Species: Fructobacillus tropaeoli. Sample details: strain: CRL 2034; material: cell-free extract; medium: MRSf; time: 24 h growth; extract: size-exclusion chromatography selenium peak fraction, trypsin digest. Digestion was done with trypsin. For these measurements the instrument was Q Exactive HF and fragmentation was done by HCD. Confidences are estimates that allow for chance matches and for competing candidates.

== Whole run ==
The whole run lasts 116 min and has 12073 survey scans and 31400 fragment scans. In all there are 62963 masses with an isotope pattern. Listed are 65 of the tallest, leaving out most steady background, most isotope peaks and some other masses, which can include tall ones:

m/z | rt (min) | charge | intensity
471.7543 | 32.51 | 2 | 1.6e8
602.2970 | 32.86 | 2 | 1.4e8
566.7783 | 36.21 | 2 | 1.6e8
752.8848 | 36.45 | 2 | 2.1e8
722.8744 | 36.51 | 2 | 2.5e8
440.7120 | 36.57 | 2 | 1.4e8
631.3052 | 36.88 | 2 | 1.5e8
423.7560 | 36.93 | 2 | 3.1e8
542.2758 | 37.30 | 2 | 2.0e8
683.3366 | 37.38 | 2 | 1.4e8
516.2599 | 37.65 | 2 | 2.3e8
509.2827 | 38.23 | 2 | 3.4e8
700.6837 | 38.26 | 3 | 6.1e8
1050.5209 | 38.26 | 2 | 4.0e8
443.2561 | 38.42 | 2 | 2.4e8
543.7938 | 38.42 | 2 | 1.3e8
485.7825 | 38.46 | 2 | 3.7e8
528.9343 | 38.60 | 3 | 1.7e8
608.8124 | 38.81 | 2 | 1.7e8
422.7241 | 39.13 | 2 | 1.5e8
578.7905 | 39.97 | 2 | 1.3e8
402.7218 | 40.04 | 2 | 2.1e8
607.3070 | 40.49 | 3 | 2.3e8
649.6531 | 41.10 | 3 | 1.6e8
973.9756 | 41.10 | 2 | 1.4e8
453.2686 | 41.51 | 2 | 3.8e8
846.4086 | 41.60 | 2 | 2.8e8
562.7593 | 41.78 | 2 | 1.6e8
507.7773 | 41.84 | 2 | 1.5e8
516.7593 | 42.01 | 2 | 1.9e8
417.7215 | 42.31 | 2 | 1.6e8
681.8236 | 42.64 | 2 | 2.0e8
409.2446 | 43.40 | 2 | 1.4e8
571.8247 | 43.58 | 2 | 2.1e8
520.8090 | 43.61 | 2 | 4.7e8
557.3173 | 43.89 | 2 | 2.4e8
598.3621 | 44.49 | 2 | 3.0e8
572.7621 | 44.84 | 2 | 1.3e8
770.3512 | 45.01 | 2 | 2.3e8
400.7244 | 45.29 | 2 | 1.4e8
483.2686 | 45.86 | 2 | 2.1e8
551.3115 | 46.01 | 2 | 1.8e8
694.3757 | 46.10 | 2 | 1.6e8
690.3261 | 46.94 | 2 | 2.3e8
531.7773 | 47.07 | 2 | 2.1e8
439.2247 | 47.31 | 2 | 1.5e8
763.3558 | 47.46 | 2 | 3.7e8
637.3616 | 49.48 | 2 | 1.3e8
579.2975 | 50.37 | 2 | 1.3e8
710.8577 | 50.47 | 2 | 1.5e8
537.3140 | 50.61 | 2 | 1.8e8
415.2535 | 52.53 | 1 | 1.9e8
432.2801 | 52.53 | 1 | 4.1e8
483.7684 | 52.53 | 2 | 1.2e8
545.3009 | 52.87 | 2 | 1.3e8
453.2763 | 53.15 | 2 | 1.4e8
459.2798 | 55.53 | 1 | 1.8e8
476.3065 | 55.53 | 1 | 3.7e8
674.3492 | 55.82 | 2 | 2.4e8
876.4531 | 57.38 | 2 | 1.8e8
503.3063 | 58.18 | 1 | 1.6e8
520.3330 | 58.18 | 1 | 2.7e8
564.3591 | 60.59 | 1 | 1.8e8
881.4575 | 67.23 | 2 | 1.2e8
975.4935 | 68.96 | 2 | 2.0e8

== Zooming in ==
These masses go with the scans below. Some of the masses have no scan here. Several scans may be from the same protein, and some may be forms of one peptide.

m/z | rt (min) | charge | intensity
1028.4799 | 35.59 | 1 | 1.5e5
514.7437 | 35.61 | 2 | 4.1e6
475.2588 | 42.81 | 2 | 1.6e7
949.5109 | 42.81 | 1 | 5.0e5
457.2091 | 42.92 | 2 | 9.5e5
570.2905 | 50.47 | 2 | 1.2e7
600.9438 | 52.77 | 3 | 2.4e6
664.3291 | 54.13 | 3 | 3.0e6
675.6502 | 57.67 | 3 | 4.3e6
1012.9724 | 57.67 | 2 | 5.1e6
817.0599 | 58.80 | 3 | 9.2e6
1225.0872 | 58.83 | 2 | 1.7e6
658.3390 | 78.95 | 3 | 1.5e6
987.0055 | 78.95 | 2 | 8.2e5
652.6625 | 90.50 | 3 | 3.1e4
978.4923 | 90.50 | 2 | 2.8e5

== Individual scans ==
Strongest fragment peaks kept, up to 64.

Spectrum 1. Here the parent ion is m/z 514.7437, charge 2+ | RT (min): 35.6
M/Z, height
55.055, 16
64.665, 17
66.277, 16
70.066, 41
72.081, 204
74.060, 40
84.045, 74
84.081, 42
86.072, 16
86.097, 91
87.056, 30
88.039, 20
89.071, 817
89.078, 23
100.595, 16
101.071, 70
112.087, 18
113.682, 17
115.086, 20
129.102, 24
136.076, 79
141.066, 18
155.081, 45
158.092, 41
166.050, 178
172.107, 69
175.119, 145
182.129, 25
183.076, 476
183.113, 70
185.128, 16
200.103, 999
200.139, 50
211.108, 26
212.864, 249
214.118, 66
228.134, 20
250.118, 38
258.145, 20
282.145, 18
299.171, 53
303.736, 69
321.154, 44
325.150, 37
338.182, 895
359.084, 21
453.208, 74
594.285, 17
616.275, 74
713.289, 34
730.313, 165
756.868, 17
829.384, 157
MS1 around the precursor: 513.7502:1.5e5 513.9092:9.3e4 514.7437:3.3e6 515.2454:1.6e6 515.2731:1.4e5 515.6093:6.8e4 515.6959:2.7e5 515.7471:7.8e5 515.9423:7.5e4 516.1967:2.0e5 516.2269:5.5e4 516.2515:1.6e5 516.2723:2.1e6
Fragment matches: y1 = 175.119; y2 = 338.182; y3 = 453.208; y4 = 616.275; y5 = 730.313; y6 = 829.384; b2 = 200.103; b3 = 299.171; y1-NH3 = 158.092; y2-NH3 = 321.154; y5-NH3 = 713.289; b2-NH3 = 183.076; b3-NH3 = 282.145; a2 = 172.107; QV-CO internal = 200.139; VN internal = 214.118; QV internal = 228.134; immonium V = 72.081; immonium Q-NH3 = 84.045; immonium N = 87.056; immonium D = 88.039; immonium Q = 101.071; immonium R-NH3 = 112.087; immonium Y = 136.076
Proposed peptides: {"AQVNYDYR": 0.99}
Source protein: Protein DltD (R53137_KAKDMLNK_00773, A0ABN9YRA3)

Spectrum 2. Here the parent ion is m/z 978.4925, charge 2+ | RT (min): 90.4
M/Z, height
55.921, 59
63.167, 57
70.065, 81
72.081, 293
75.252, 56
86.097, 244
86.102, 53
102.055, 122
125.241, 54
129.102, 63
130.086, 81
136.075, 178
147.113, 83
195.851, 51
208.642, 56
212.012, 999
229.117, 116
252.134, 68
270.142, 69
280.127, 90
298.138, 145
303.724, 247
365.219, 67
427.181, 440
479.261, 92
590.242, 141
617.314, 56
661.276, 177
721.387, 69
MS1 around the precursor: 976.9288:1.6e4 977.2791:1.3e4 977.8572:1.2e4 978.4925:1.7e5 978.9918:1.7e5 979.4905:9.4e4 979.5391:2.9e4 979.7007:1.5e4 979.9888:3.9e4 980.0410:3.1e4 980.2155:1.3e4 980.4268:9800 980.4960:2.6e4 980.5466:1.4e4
Fragment matches: y1 = 147.113; y3 = 365.219; y4 = 479.261; y6 = 721.387; b3 = 298.138; b4 = 427.181; b5 = 590.242; b6 = 661.276; y1-H2O = 129.102; y1-NH3 = 130.086; b3-H2O = 280.127; a3 = 270.142; VE internal = 229.117; immonium V = 72.081; immonium L/I = 86.097; immonium E = 102.055; immonium Y = 136.075
Proposed peptides: {"(-17.03)-QSVEYAYLQAVLENFAK": 0.99}
Source protein: Protein DltD (R53137_KAKDMLNK_00773, A0ABN9YRA3)

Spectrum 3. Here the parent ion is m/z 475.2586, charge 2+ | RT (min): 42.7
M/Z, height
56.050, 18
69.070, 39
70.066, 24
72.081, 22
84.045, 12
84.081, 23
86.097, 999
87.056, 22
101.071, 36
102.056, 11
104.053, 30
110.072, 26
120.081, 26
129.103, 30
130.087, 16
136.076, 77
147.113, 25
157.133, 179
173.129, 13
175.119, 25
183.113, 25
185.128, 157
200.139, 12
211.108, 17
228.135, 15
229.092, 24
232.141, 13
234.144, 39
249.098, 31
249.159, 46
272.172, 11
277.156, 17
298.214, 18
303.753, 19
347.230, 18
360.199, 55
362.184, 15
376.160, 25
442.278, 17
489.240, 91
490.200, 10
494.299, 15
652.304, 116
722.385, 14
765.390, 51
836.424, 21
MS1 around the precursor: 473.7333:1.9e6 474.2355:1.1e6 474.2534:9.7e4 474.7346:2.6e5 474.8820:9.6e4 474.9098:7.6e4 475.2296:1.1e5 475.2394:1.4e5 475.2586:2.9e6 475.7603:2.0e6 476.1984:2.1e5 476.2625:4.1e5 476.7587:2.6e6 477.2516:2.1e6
Fragment matches: y1 = 147.113; y2 = 234.144; y3 = 347.230; y4 = 494.299; y6 = 722.385; y7 = 836.424; b2 = 228.135; y1-H2O = 129.103; y1-NH3 = 130.087; b2-NH3 = 211.108; a2 = 200.139; NN internal = 229.092; NNF internal = 376.160; immonium K-NH3 = 84.081; immonium L/I = 86.097; immonium N = 87.056; immonium F = 120.081
Proposed peptides: {"INNNFLSK": 0.99}
Source protein: Protein DltD (R53137_KAKDMLNK_00773, A0ABN9YRA3)

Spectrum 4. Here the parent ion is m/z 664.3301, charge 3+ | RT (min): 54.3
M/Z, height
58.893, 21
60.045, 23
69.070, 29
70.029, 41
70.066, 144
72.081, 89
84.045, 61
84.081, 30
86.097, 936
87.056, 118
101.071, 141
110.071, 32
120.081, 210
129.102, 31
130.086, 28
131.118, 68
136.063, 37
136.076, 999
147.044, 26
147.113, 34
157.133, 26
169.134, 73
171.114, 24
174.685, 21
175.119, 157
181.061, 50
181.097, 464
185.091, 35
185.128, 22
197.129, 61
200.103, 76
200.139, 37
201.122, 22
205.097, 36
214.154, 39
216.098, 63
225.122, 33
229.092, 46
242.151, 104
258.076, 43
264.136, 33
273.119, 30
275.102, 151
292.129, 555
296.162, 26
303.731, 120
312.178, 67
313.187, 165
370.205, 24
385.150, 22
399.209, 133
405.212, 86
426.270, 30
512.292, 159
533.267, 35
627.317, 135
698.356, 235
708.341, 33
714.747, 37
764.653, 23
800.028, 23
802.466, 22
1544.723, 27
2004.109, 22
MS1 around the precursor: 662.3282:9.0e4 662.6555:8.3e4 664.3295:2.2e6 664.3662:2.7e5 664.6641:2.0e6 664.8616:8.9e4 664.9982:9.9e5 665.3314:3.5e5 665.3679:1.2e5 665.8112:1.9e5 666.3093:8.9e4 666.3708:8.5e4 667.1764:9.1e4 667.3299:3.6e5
Fragment matches: y1 = 175.119; y2 = 312.178; y3 = 399.209; y4 = 512.292; y5 = 627.317; y6 = 698.356; b2 = 292.129; b3 = 405.212; b4 = 533.267; b2-NH3 = 275.102; a2 = 264.136; IA-CO internal = 157.133; IA internal = 185.128; LS internal = 201.122; GF internal = 205.097; QL-CO internal = 214.154; QS internal = 216.098; NN internal = 229.092; QL internal = 242.151; SQG internal = 273.119; QLQ internal = 370.205; immonium S = 60.045; immonium Q-NH3 = 84.045; immonium L/I = 86.097; immonium N = 87.056; immonium Q = 101.071; immonium H = 110.071; immonium F = 120.081; immonium Y = 136.076
Proposed peptides: {"YQLQSQGFNNIADLSHR": 0.99}
Source protein: Protein DltD (R53137_KAKDMLNK_00773, A0ABN9YRA3)

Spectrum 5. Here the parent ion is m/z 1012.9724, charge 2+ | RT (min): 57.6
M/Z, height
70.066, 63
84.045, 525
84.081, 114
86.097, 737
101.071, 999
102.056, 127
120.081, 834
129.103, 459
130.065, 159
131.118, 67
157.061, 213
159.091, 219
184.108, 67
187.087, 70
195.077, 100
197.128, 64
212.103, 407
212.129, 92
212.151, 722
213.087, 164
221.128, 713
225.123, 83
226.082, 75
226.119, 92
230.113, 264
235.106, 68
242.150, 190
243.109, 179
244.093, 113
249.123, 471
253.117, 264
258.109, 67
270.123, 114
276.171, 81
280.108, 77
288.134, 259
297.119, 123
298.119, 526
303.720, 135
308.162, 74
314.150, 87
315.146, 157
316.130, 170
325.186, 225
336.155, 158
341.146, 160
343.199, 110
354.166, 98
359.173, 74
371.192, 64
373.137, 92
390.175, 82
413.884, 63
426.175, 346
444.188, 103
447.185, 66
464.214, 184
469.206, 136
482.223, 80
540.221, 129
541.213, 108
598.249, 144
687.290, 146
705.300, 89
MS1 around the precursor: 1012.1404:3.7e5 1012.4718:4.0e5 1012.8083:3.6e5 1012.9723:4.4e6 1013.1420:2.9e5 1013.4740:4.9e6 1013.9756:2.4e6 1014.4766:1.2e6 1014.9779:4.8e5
Fragment matches: y2 = 253.117; y3 = 354.166; y4 = 482.223; b2 = 316.130; b3 = 444.188; b5 = 705.300; y2-H2O = 235.106; y3-H2O = 336.155; y4-H2O = 464.214; b2-H2O = 298.119; b3-H2O = 426.175; b4-H2O = 540.221; b5-H2O = 687.290; a1 = 102.056; a2 = 288.134; LQT-H2O internal = 325.186; PQD internal = 341.146; LQT internal = 343.199; QEL internal = 371.192; DQE internal = 373.137; QNF internal = 390.175; PQDQ internal = 469.206; PQDQE internal = 598.249; immonium P = 70.066; immonium E-H2O = 84.045; immonium K-NH3 = 84.081; immonium L/I = 86.097; immonium Q = 101.071; immonium F = 120.081; immonium W = 159.091
Proposed peptides: {"EWQNFKPQDQELQTFS": 0.90}
Source protein: Protein DltD (R53137_KAKDMLNK_00773, A0ABN9YRA3)

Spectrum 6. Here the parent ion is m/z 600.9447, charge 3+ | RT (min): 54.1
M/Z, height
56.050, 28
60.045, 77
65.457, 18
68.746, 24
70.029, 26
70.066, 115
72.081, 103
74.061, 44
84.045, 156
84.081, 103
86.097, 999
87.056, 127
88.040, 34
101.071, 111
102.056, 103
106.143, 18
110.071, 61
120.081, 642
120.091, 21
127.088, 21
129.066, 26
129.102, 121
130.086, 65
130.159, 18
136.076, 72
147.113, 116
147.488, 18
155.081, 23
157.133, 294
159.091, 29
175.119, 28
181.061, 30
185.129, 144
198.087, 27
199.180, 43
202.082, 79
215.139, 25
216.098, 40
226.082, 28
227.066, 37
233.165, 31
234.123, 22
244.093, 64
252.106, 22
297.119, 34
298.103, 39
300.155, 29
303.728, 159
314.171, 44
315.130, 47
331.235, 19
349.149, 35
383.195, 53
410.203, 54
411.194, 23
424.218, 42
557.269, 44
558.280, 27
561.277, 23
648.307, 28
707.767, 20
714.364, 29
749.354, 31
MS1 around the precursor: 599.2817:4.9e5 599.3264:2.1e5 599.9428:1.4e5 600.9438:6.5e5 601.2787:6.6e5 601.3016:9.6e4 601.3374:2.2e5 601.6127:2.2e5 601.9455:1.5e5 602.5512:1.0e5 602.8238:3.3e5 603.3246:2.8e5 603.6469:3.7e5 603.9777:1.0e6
Fragment matches: y1 = 147.113; y1++ = 74.061; y3 = 424.218; y4 = 561.277; y5 = 648.307; y6 = 749.354; b2 = 244.093; b3 = 315.130; y1-H2O = 129.102; y1-NH3 = 130.086; b2-H2O = 226.082; b2-NH3 = 227.066; b3-H2O = 297.119; b3-NH3 = 298.103; b4-H2O = 410.203; b5-H2O = 557.269; a1 = 101.071; a2 = 216.098; AL-CO internal = 157.133; AL internal = 185.129; SN internal = 202.082; HN internal = 252.106; DAL internal = 300.155; FSN internal = 349.149; immonium S = 60.045; immonium E-H2O = 84.045; immonium K-NH3 = 84.081; immonium L/I = 86.097; immonium N = 87.056; immonium D = 88.040; immonium E = 102.056; immonium H = 110.071; immonium F = 120.081; immonium Y = 136.076
Proposed peptides: {"QDALFSNFETSHNYK": 0.99}
Source protein: Protein DltD (R53137_KAKDMLNK_00773, A0ABN9YRA3)

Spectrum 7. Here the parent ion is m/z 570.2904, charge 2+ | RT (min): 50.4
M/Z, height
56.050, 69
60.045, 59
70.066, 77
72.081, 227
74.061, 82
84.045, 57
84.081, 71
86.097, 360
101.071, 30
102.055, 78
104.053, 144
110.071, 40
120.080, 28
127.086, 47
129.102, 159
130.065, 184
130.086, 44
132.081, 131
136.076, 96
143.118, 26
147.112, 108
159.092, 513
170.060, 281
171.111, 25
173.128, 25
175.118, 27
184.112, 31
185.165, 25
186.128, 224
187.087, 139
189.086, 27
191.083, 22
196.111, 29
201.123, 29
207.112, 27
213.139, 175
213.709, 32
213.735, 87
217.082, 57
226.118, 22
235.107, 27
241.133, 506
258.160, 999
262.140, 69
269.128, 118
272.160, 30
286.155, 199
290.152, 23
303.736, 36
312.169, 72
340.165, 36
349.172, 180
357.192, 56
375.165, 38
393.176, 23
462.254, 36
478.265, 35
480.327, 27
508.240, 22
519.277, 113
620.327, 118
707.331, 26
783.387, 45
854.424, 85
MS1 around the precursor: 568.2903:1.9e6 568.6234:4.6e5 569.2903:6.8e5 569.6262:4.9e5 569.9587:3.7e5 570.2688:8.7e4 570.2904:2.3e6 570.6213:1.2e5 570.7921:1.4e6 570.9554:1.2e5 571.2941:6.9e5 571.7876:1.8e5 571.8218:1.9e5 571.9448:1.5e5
Fragment matches: y1 = 147.112; y2 = 262.140; y3 = 349.172; y4 = 462.254; y5 = 519.277; y6 = 620.327; y7 = 783.387; y8 = 854.424; b2 = 286.155; b3 = 357.192; y1-H2O = 129.102; y1-NH3 = 130.086; a2 = 258.160; VA-CO internal = 143.118; VA internal = 171.111; LS-CO internal = 173.128; LS internal = 201.123; AY-CO internal = 207.112; AY internal = 235.107; TGL internal = 272.160; AYTG internal = 393.176; immonium S = 60.045; immonium V = 72.081; immonium T = 74.061; immonium K-NH3 = 84.081; immonium L/I = 86.097; immonium Y = 136.076; immonium W = 159.092
Proposed peptides: {"WVAYTGLSDK": 0.99}
Source protein: Protein DltD (R53137_KAKDMLNK_00773, A0ABN9YRA3)

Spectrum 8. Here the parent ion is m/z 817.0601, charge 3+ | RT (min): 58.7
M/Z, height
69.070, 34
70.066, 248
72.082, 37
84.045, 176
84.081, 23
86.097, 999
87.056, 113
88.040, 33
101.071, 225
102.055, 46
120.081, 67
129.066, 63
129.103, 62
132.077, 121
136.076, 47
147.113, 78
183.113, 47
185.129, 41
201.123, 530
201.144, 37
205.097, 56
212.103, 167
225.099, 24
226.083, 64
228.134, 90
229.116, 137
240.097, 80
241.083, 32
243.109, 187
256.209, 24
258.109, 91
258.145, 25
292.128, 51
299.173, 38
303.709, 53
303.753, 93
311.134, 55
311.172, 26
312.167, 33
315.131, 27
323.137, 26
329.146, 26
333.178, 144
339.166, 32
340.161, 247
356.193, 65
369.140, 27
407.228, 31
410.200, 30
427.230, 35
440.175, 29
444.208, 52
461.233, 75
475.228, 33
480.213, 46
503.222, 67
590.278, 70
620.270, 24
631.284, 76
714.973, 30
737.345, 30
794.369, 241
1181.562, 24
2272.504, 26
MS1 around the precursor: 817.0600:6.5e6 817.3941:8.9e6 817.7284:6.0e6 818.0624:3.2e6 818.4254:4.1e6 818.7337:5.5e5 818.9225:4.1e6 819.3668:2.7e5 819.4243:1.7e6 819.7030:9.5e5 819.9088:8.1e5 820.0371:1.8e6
Fragment matches: y1 = 147.113; y3 = 333.178; y4 = 461.233; y5 = 590.278; y6 = 737.345; y7 = 794.369; b2 = 229.116; y1-H2O = 129.103; y2-H2O = 258.145; y4-NH3 = 444.208; a1 = 88.040; a2 = 201.123; AL internal = 185.129; GF internal = 205.097; PN internal = 212.103; LN internal = 228.134; QE-H2O internal = 240.097; NQ internal = 243.109; QE internal = 258.109; QY internal = 292.128; ALN internal = 299.173; EQA-H2O internal = 311.134; EQG internal = 315.131; EQA internal = 329.146; PNQ internal = 340.161; LNQ internal = 356.193; QALN internal = 427.230; PNQY internal = 503.222; PNQYQ internal = 631.284; immonium P = 70.066; immonium E-H2O = 84.045; immonium K-NH3 = 84.081; immonium L/I = 86.097; immonium N = 87.056; immonium Q = 101.071; immonium E = 102.055; immonium F = 120.081; immonium Y = 136.076
Proposed peptides: {"DLPNQYQEQALNQIGFEQGEK": 0.90}
Source protein: Protein DltD (R53137_KAKDMLNK_00773, A0ABN9YRA3)

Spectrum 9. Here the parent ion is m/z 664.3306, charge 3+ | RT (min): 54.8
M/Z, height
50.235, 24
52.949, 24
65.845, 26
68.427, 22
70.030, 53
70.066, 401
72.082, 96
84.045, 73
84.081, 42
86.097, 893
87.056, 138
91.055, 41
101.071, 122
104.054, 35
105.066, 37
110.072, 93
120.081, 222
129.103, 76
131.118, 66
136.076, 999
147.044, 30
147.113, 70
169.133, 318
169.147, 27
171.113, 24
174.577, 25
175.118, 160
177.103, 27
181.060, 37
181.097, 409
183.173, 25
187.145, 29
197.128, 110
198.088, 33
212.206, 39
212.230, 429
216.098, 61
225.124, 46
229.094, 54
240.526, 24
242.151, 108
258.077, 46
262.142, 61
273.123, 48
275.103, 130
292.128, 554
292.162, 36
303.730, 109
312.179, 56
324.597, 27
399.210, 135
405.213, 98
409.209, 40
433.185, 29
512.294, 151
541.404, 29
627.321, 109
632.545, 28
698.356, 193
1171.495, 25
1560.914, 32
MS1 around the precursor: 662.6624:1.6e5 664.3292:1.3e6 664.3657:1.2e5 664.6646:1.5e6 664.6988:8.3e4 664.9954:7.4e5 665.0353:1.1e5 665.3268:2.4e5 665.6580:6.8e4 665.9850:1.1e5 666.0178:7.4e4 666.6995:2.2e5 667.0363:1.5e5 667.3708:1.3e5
The same precursor as scan 4 and at about the same time. The peaks in common include scan 4's b2, b3, y1, y2, y3, y4, y5 and y6.
Fragment matches: y1 = 175.118; y2 = 312.179; y3 = 399.210; y4 = 512.294; y5 = 627.321; y6 = 698.356; b2 = 292.128; b3 = 405.213; b2-NH3 = 275.103; QS-H2O internal = 198.088; QS internal = 216.098; NN internal = 229.094; QL internal = 242.151; GFNN internal = 433.185; immonium Q-NH3 = 84.045; immonium L/I = 86.097; immonium N = 87.056; immonium Q = 101.071; immonium H = 110.072; immonium F = 120.081; immonium Y = 136.076
Proposed peptides: {"YQLQSQGFNNIADLSHR": 0.99}
Source protein: Protein DltD (R53137_KAKDMLNK_00773, A0ABN9YRA3)

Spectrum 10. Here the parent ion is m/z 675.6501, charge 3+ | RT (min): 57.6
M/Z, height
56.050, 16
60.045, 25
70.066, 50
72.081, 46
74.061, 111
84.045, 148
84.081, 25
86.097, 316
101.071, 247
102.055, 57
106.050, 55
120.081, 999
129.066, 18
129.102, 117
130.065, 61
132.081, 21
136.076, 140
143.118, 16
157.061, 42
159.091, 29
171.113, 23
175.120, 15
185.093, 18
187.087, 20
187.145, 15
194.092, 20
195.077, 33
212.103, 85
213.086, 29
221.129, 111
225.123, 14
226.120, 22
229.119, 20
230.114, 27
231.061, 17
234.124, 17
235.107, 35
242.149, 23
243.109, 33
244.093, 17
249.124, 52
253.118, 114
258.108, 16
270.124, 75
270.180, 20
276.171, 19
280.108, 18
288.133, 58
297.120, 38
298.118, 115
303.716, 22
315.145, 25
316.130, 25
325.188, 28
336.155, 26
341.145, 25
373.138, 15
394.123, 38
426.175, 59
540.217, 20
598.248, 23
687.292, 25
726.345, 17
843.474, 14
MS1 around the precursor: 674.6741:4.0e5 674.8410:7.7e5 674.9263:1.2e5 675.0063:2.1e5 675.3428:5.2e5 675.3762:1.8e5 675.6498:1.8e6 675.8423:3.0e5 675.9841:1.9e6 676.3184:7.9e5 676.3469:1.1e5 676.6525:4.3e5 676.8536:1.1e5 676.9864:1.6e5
Fragment matches: y1 = 106.050; y2 = 253.118; b2 = 316.130; y2-H2O = 235.107; y3-H2O = 336.155; b2-H2O = 298.118; b3-H2O = 426.175; b4-H2O = 540.217; b5-H2O = 687.292; a1 = 102.055; a2 = 288.133; QT-H2O internal = 212.103; TF-CO internal = 221.129; PQ internal = 226.120; QT internal = 230.114; LQ internal = 242.149; QN internal = 243.109; QD internal = 244.093; TF internal = 249.124; QE internal = 258.108; FK internal = 276.171; WQ internal = 315.145; PQD internal = 341.145; DQE internal = 373.138; PQDQE internal = 598.248; immonium S = 60.045; immonium P = 70.066; immonium T = 74.061; immonium E-H2O = 84.045; immonium K-NH3 = 84.081; immonium L/I = 86.097; immonium Q = 101.071; immonium F = 120.081; immonium W = 159.091
Proposed peptides: {"EWQNFKPQDQELQTFS": 0.60}
Source protein: Protein DltD (R53137_KAKDMLNK_00773, A0ABN9YRA3), if the peptide is right

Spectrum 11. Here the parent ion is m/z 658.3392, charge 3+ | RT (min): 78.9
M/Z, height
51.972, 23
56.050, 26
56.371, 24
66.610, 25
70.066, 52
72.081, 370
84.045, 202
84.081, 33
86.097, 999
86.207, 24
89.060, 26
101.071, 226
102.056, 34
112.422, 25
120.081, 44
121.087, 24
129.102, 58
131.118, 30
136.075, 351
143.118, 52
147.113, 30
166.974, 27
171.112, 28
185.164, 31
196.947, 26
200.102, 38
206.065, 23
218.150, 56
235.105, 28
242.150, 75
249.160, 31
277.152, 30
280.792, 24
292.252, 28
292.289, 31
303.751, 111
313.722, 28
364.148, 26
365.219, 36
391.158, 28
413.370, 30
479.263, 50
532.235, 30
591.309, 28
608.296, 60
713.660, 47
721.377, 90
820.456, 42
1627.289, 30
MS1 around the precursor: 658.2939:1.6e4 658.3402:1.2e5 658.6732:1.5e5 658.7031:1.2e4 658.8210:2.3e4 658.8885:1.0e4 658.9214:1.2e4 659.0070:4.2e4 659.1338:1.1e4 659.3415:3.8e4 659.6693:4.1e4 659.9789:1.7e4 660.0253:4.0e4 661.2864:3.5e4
Against scan 2, the neutral mass is about 17.03 Da heavier. Shared peaks include that scan's y1, y3, y4 and y6.
Fragment matches: y1 = 147.113; y2 = 218.150; y3 = 365.219; y4 = 479.263; y5 = 608.296; y6 = 721.377; y7 = 820.456; y1-H2O = 129.102; a1 = 101.071; AV-CO internal = 143.118; AV internal = 171.112; QA internal = 200.102; YA internal = 235.105; LQ internal = 242.150; YL-CO internal = 249.160; YL internal = 277.152; EYA internal = 364.148; ENF internal = 391.158; immonium V = 72.081; immonium E-H2O = 84.045; immonium K-NH3 = 84.081; immonium L/I = 86.097; immonium E = 102.056; immonium F = 120.081; immonium Y = 136.075
Proposed peptides: {"QSVEYAYLQAVLENFAK": 0.90}
Source protein: Protein DltD (R53137_KAKDMLNK_00773, A0ABN9YRA3)

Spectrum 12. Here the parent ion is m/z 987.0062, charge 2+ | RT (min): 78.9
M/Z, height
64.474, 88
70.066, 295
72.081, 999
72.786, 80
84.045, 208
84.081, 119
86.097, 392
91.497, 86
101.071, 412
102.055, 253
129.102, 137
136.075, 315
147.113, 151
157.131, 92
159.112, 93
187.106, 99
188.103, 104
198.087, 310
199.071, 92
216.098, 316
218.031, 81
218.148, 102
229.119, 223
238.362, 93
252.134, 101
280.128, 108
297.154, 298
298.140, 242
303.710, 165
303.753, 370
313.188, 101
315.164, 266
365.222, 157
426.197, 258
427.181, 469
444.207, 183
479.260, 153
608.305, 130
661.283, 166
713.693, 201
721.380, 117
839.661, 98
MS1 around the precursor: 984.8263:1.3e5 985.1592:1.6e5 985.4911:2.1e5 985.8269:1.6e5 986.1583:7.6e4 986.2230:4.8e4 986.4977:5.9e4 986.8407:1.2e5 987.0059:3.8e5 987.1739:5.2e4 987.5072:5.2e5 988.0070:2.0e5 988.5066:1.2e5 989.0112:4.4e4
Same neutral mass as scan 11, in a different charge state and at about the same time. Shared peaks include that scan's y1, y2, y3, y4, y5 and y6.
Fragment matches: y1 = 147.113; y2 = 218.148; y3 = 365.222; y4 = 479.260; y5 = 608.305; y6 = 721.380; b2 = 216.098; b3 = 315.164; b4 = 444.207; y1-H2O = 129.102; b2-H2O = 198.087; b2-NH3 = 199.071; b3-H2O = 297.154; b3-NH3 = 298.140; b4-H2O = 426.197; b4-NH3 = 427.181; b6-NH3 = 661.283; a1 = 101.071; a2 = 188.103; SV-CO internal = 159.112; SV internal = 187.106; VE internal = 229.119; LQA internal = 313.188; immonium V = 72.081; immonium E-H2O = 84.045; immonium K-NH3 = 84.081; immonium L/I = 86.097; immonium E = 102.055; immonium Y = 136.075
Proposed peptides: {"QSVEYAYLQAVLENFAK": 0.99}
Source protein: Protein DltD (R53137_KAKDMLNK_00773, A0ABN9YRA3)

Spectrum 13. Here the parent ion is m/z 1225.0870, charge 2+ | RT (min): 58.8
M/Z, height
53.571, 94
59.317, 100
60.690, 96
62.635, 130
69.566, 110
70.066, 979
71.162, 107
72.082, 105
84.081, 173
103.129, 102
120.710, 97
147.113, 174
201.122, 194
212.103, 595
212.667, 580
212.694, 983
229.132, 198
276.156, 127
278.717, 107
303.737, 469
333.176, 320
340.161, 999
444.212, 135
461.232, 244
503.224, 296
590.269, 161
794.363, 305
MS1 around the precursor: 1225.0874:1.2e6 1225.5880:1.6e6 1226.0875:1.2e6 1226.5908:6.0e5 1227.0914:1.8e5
The same neutral mass as scan 8, at another charge and at about the same time. The peaks in common include scan 8's y1, y3, y4, y5 and y7.
Fragment matches: y1 = 147.113; y2 = 276.156; y3 = 333.176; y4 = 461.232; y5 = 590.269; y7 = 794.363; y4-NH3 = 444.212; a2 = 201.122; PNQ internal = 340.161; PNQY internal = 503.224; immonium P = 70.066; immonium K-NH3 = 84.081
Proposed peptides: {"DLPNQYQEQALNQIGFEQGEK": 0.90}
Source protein: Protein DltD (R53137_KAKDMLNK_00773, A0ABN9YRA3)

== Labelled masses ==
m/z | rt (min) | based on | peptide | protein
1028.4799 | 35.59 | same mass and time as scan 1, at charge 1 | AQVNYDYR | Protein DltD (A0ABN9YRA3)
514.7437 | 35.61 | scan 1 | AQVNYDYR | Protein DltD (A0ABN9YRA3)
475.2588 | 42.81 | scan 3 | INNNFLSK | Protein DltD (A0ABN9YRA3)
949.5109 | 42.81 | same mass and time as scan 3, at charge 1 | INNNFLSK | Protein DltD (A0ABN9YRA3)
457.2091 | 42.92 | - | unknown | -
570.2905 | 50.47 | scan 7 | WVAYTGLSDK | Protein DltD (A0ABN9YRA3)
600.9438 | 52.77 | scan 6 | QDALFSNFETSHNYK | Protein DltD (A0ABN9YRA3)
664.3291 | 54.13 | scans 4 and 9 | YQLQSQGFNNIADLSHR | Protein DltD (A0ABN9YRA3)
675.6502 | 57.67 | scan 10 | EWQNFKPQDQELQTFS (uncertain) | Protein DltD (A0ABN9YRA3), if the peptide is right
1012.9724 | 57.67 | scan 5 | EWQNFKPQDQELQTFS | Protein DltD (A0ABN9YRA3)
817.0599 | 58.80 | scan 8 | DLPNQYQEQALNQIGFEQGEK | Protein DltD (A0ABN9YRA3)
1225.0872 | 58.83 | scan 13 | DLPNQYQEQALNQIGFEQGEK | Protein DltD (A0ABN9YRA3)
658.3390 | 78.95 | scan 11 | QSVEYAYLQAVLENFAK | Protein DltD (A0ABN9YRA3)
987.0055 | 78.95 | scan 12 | QSVEYAYLQAVLENFAK | Protein DltD (A0ABN9YRA3)
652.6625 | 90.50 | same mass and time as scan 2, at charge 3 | (-17.03)-QSVEYAYLQAVLENFAK | Protein DltD (A0ABN9YRA3)
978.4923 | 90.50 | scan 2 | (-17.03)-QSVEYAYLQAVLENFAK | Protein DltD (A0ABN9YRA3)

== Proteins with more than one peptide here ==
- Scans 1, 2, 3, 4, 5, 6, 7, 8, 9, 11, 12 and 13: 8 peptides of Protein DltD (R53137_KAKDMLNK_00773, A0ABN9YRA3). These scans cover residues 218-232, 241-261, 289-313, 329-338, 349-365 and 405-428 of its 428 residues. Scan 10 may belong here too.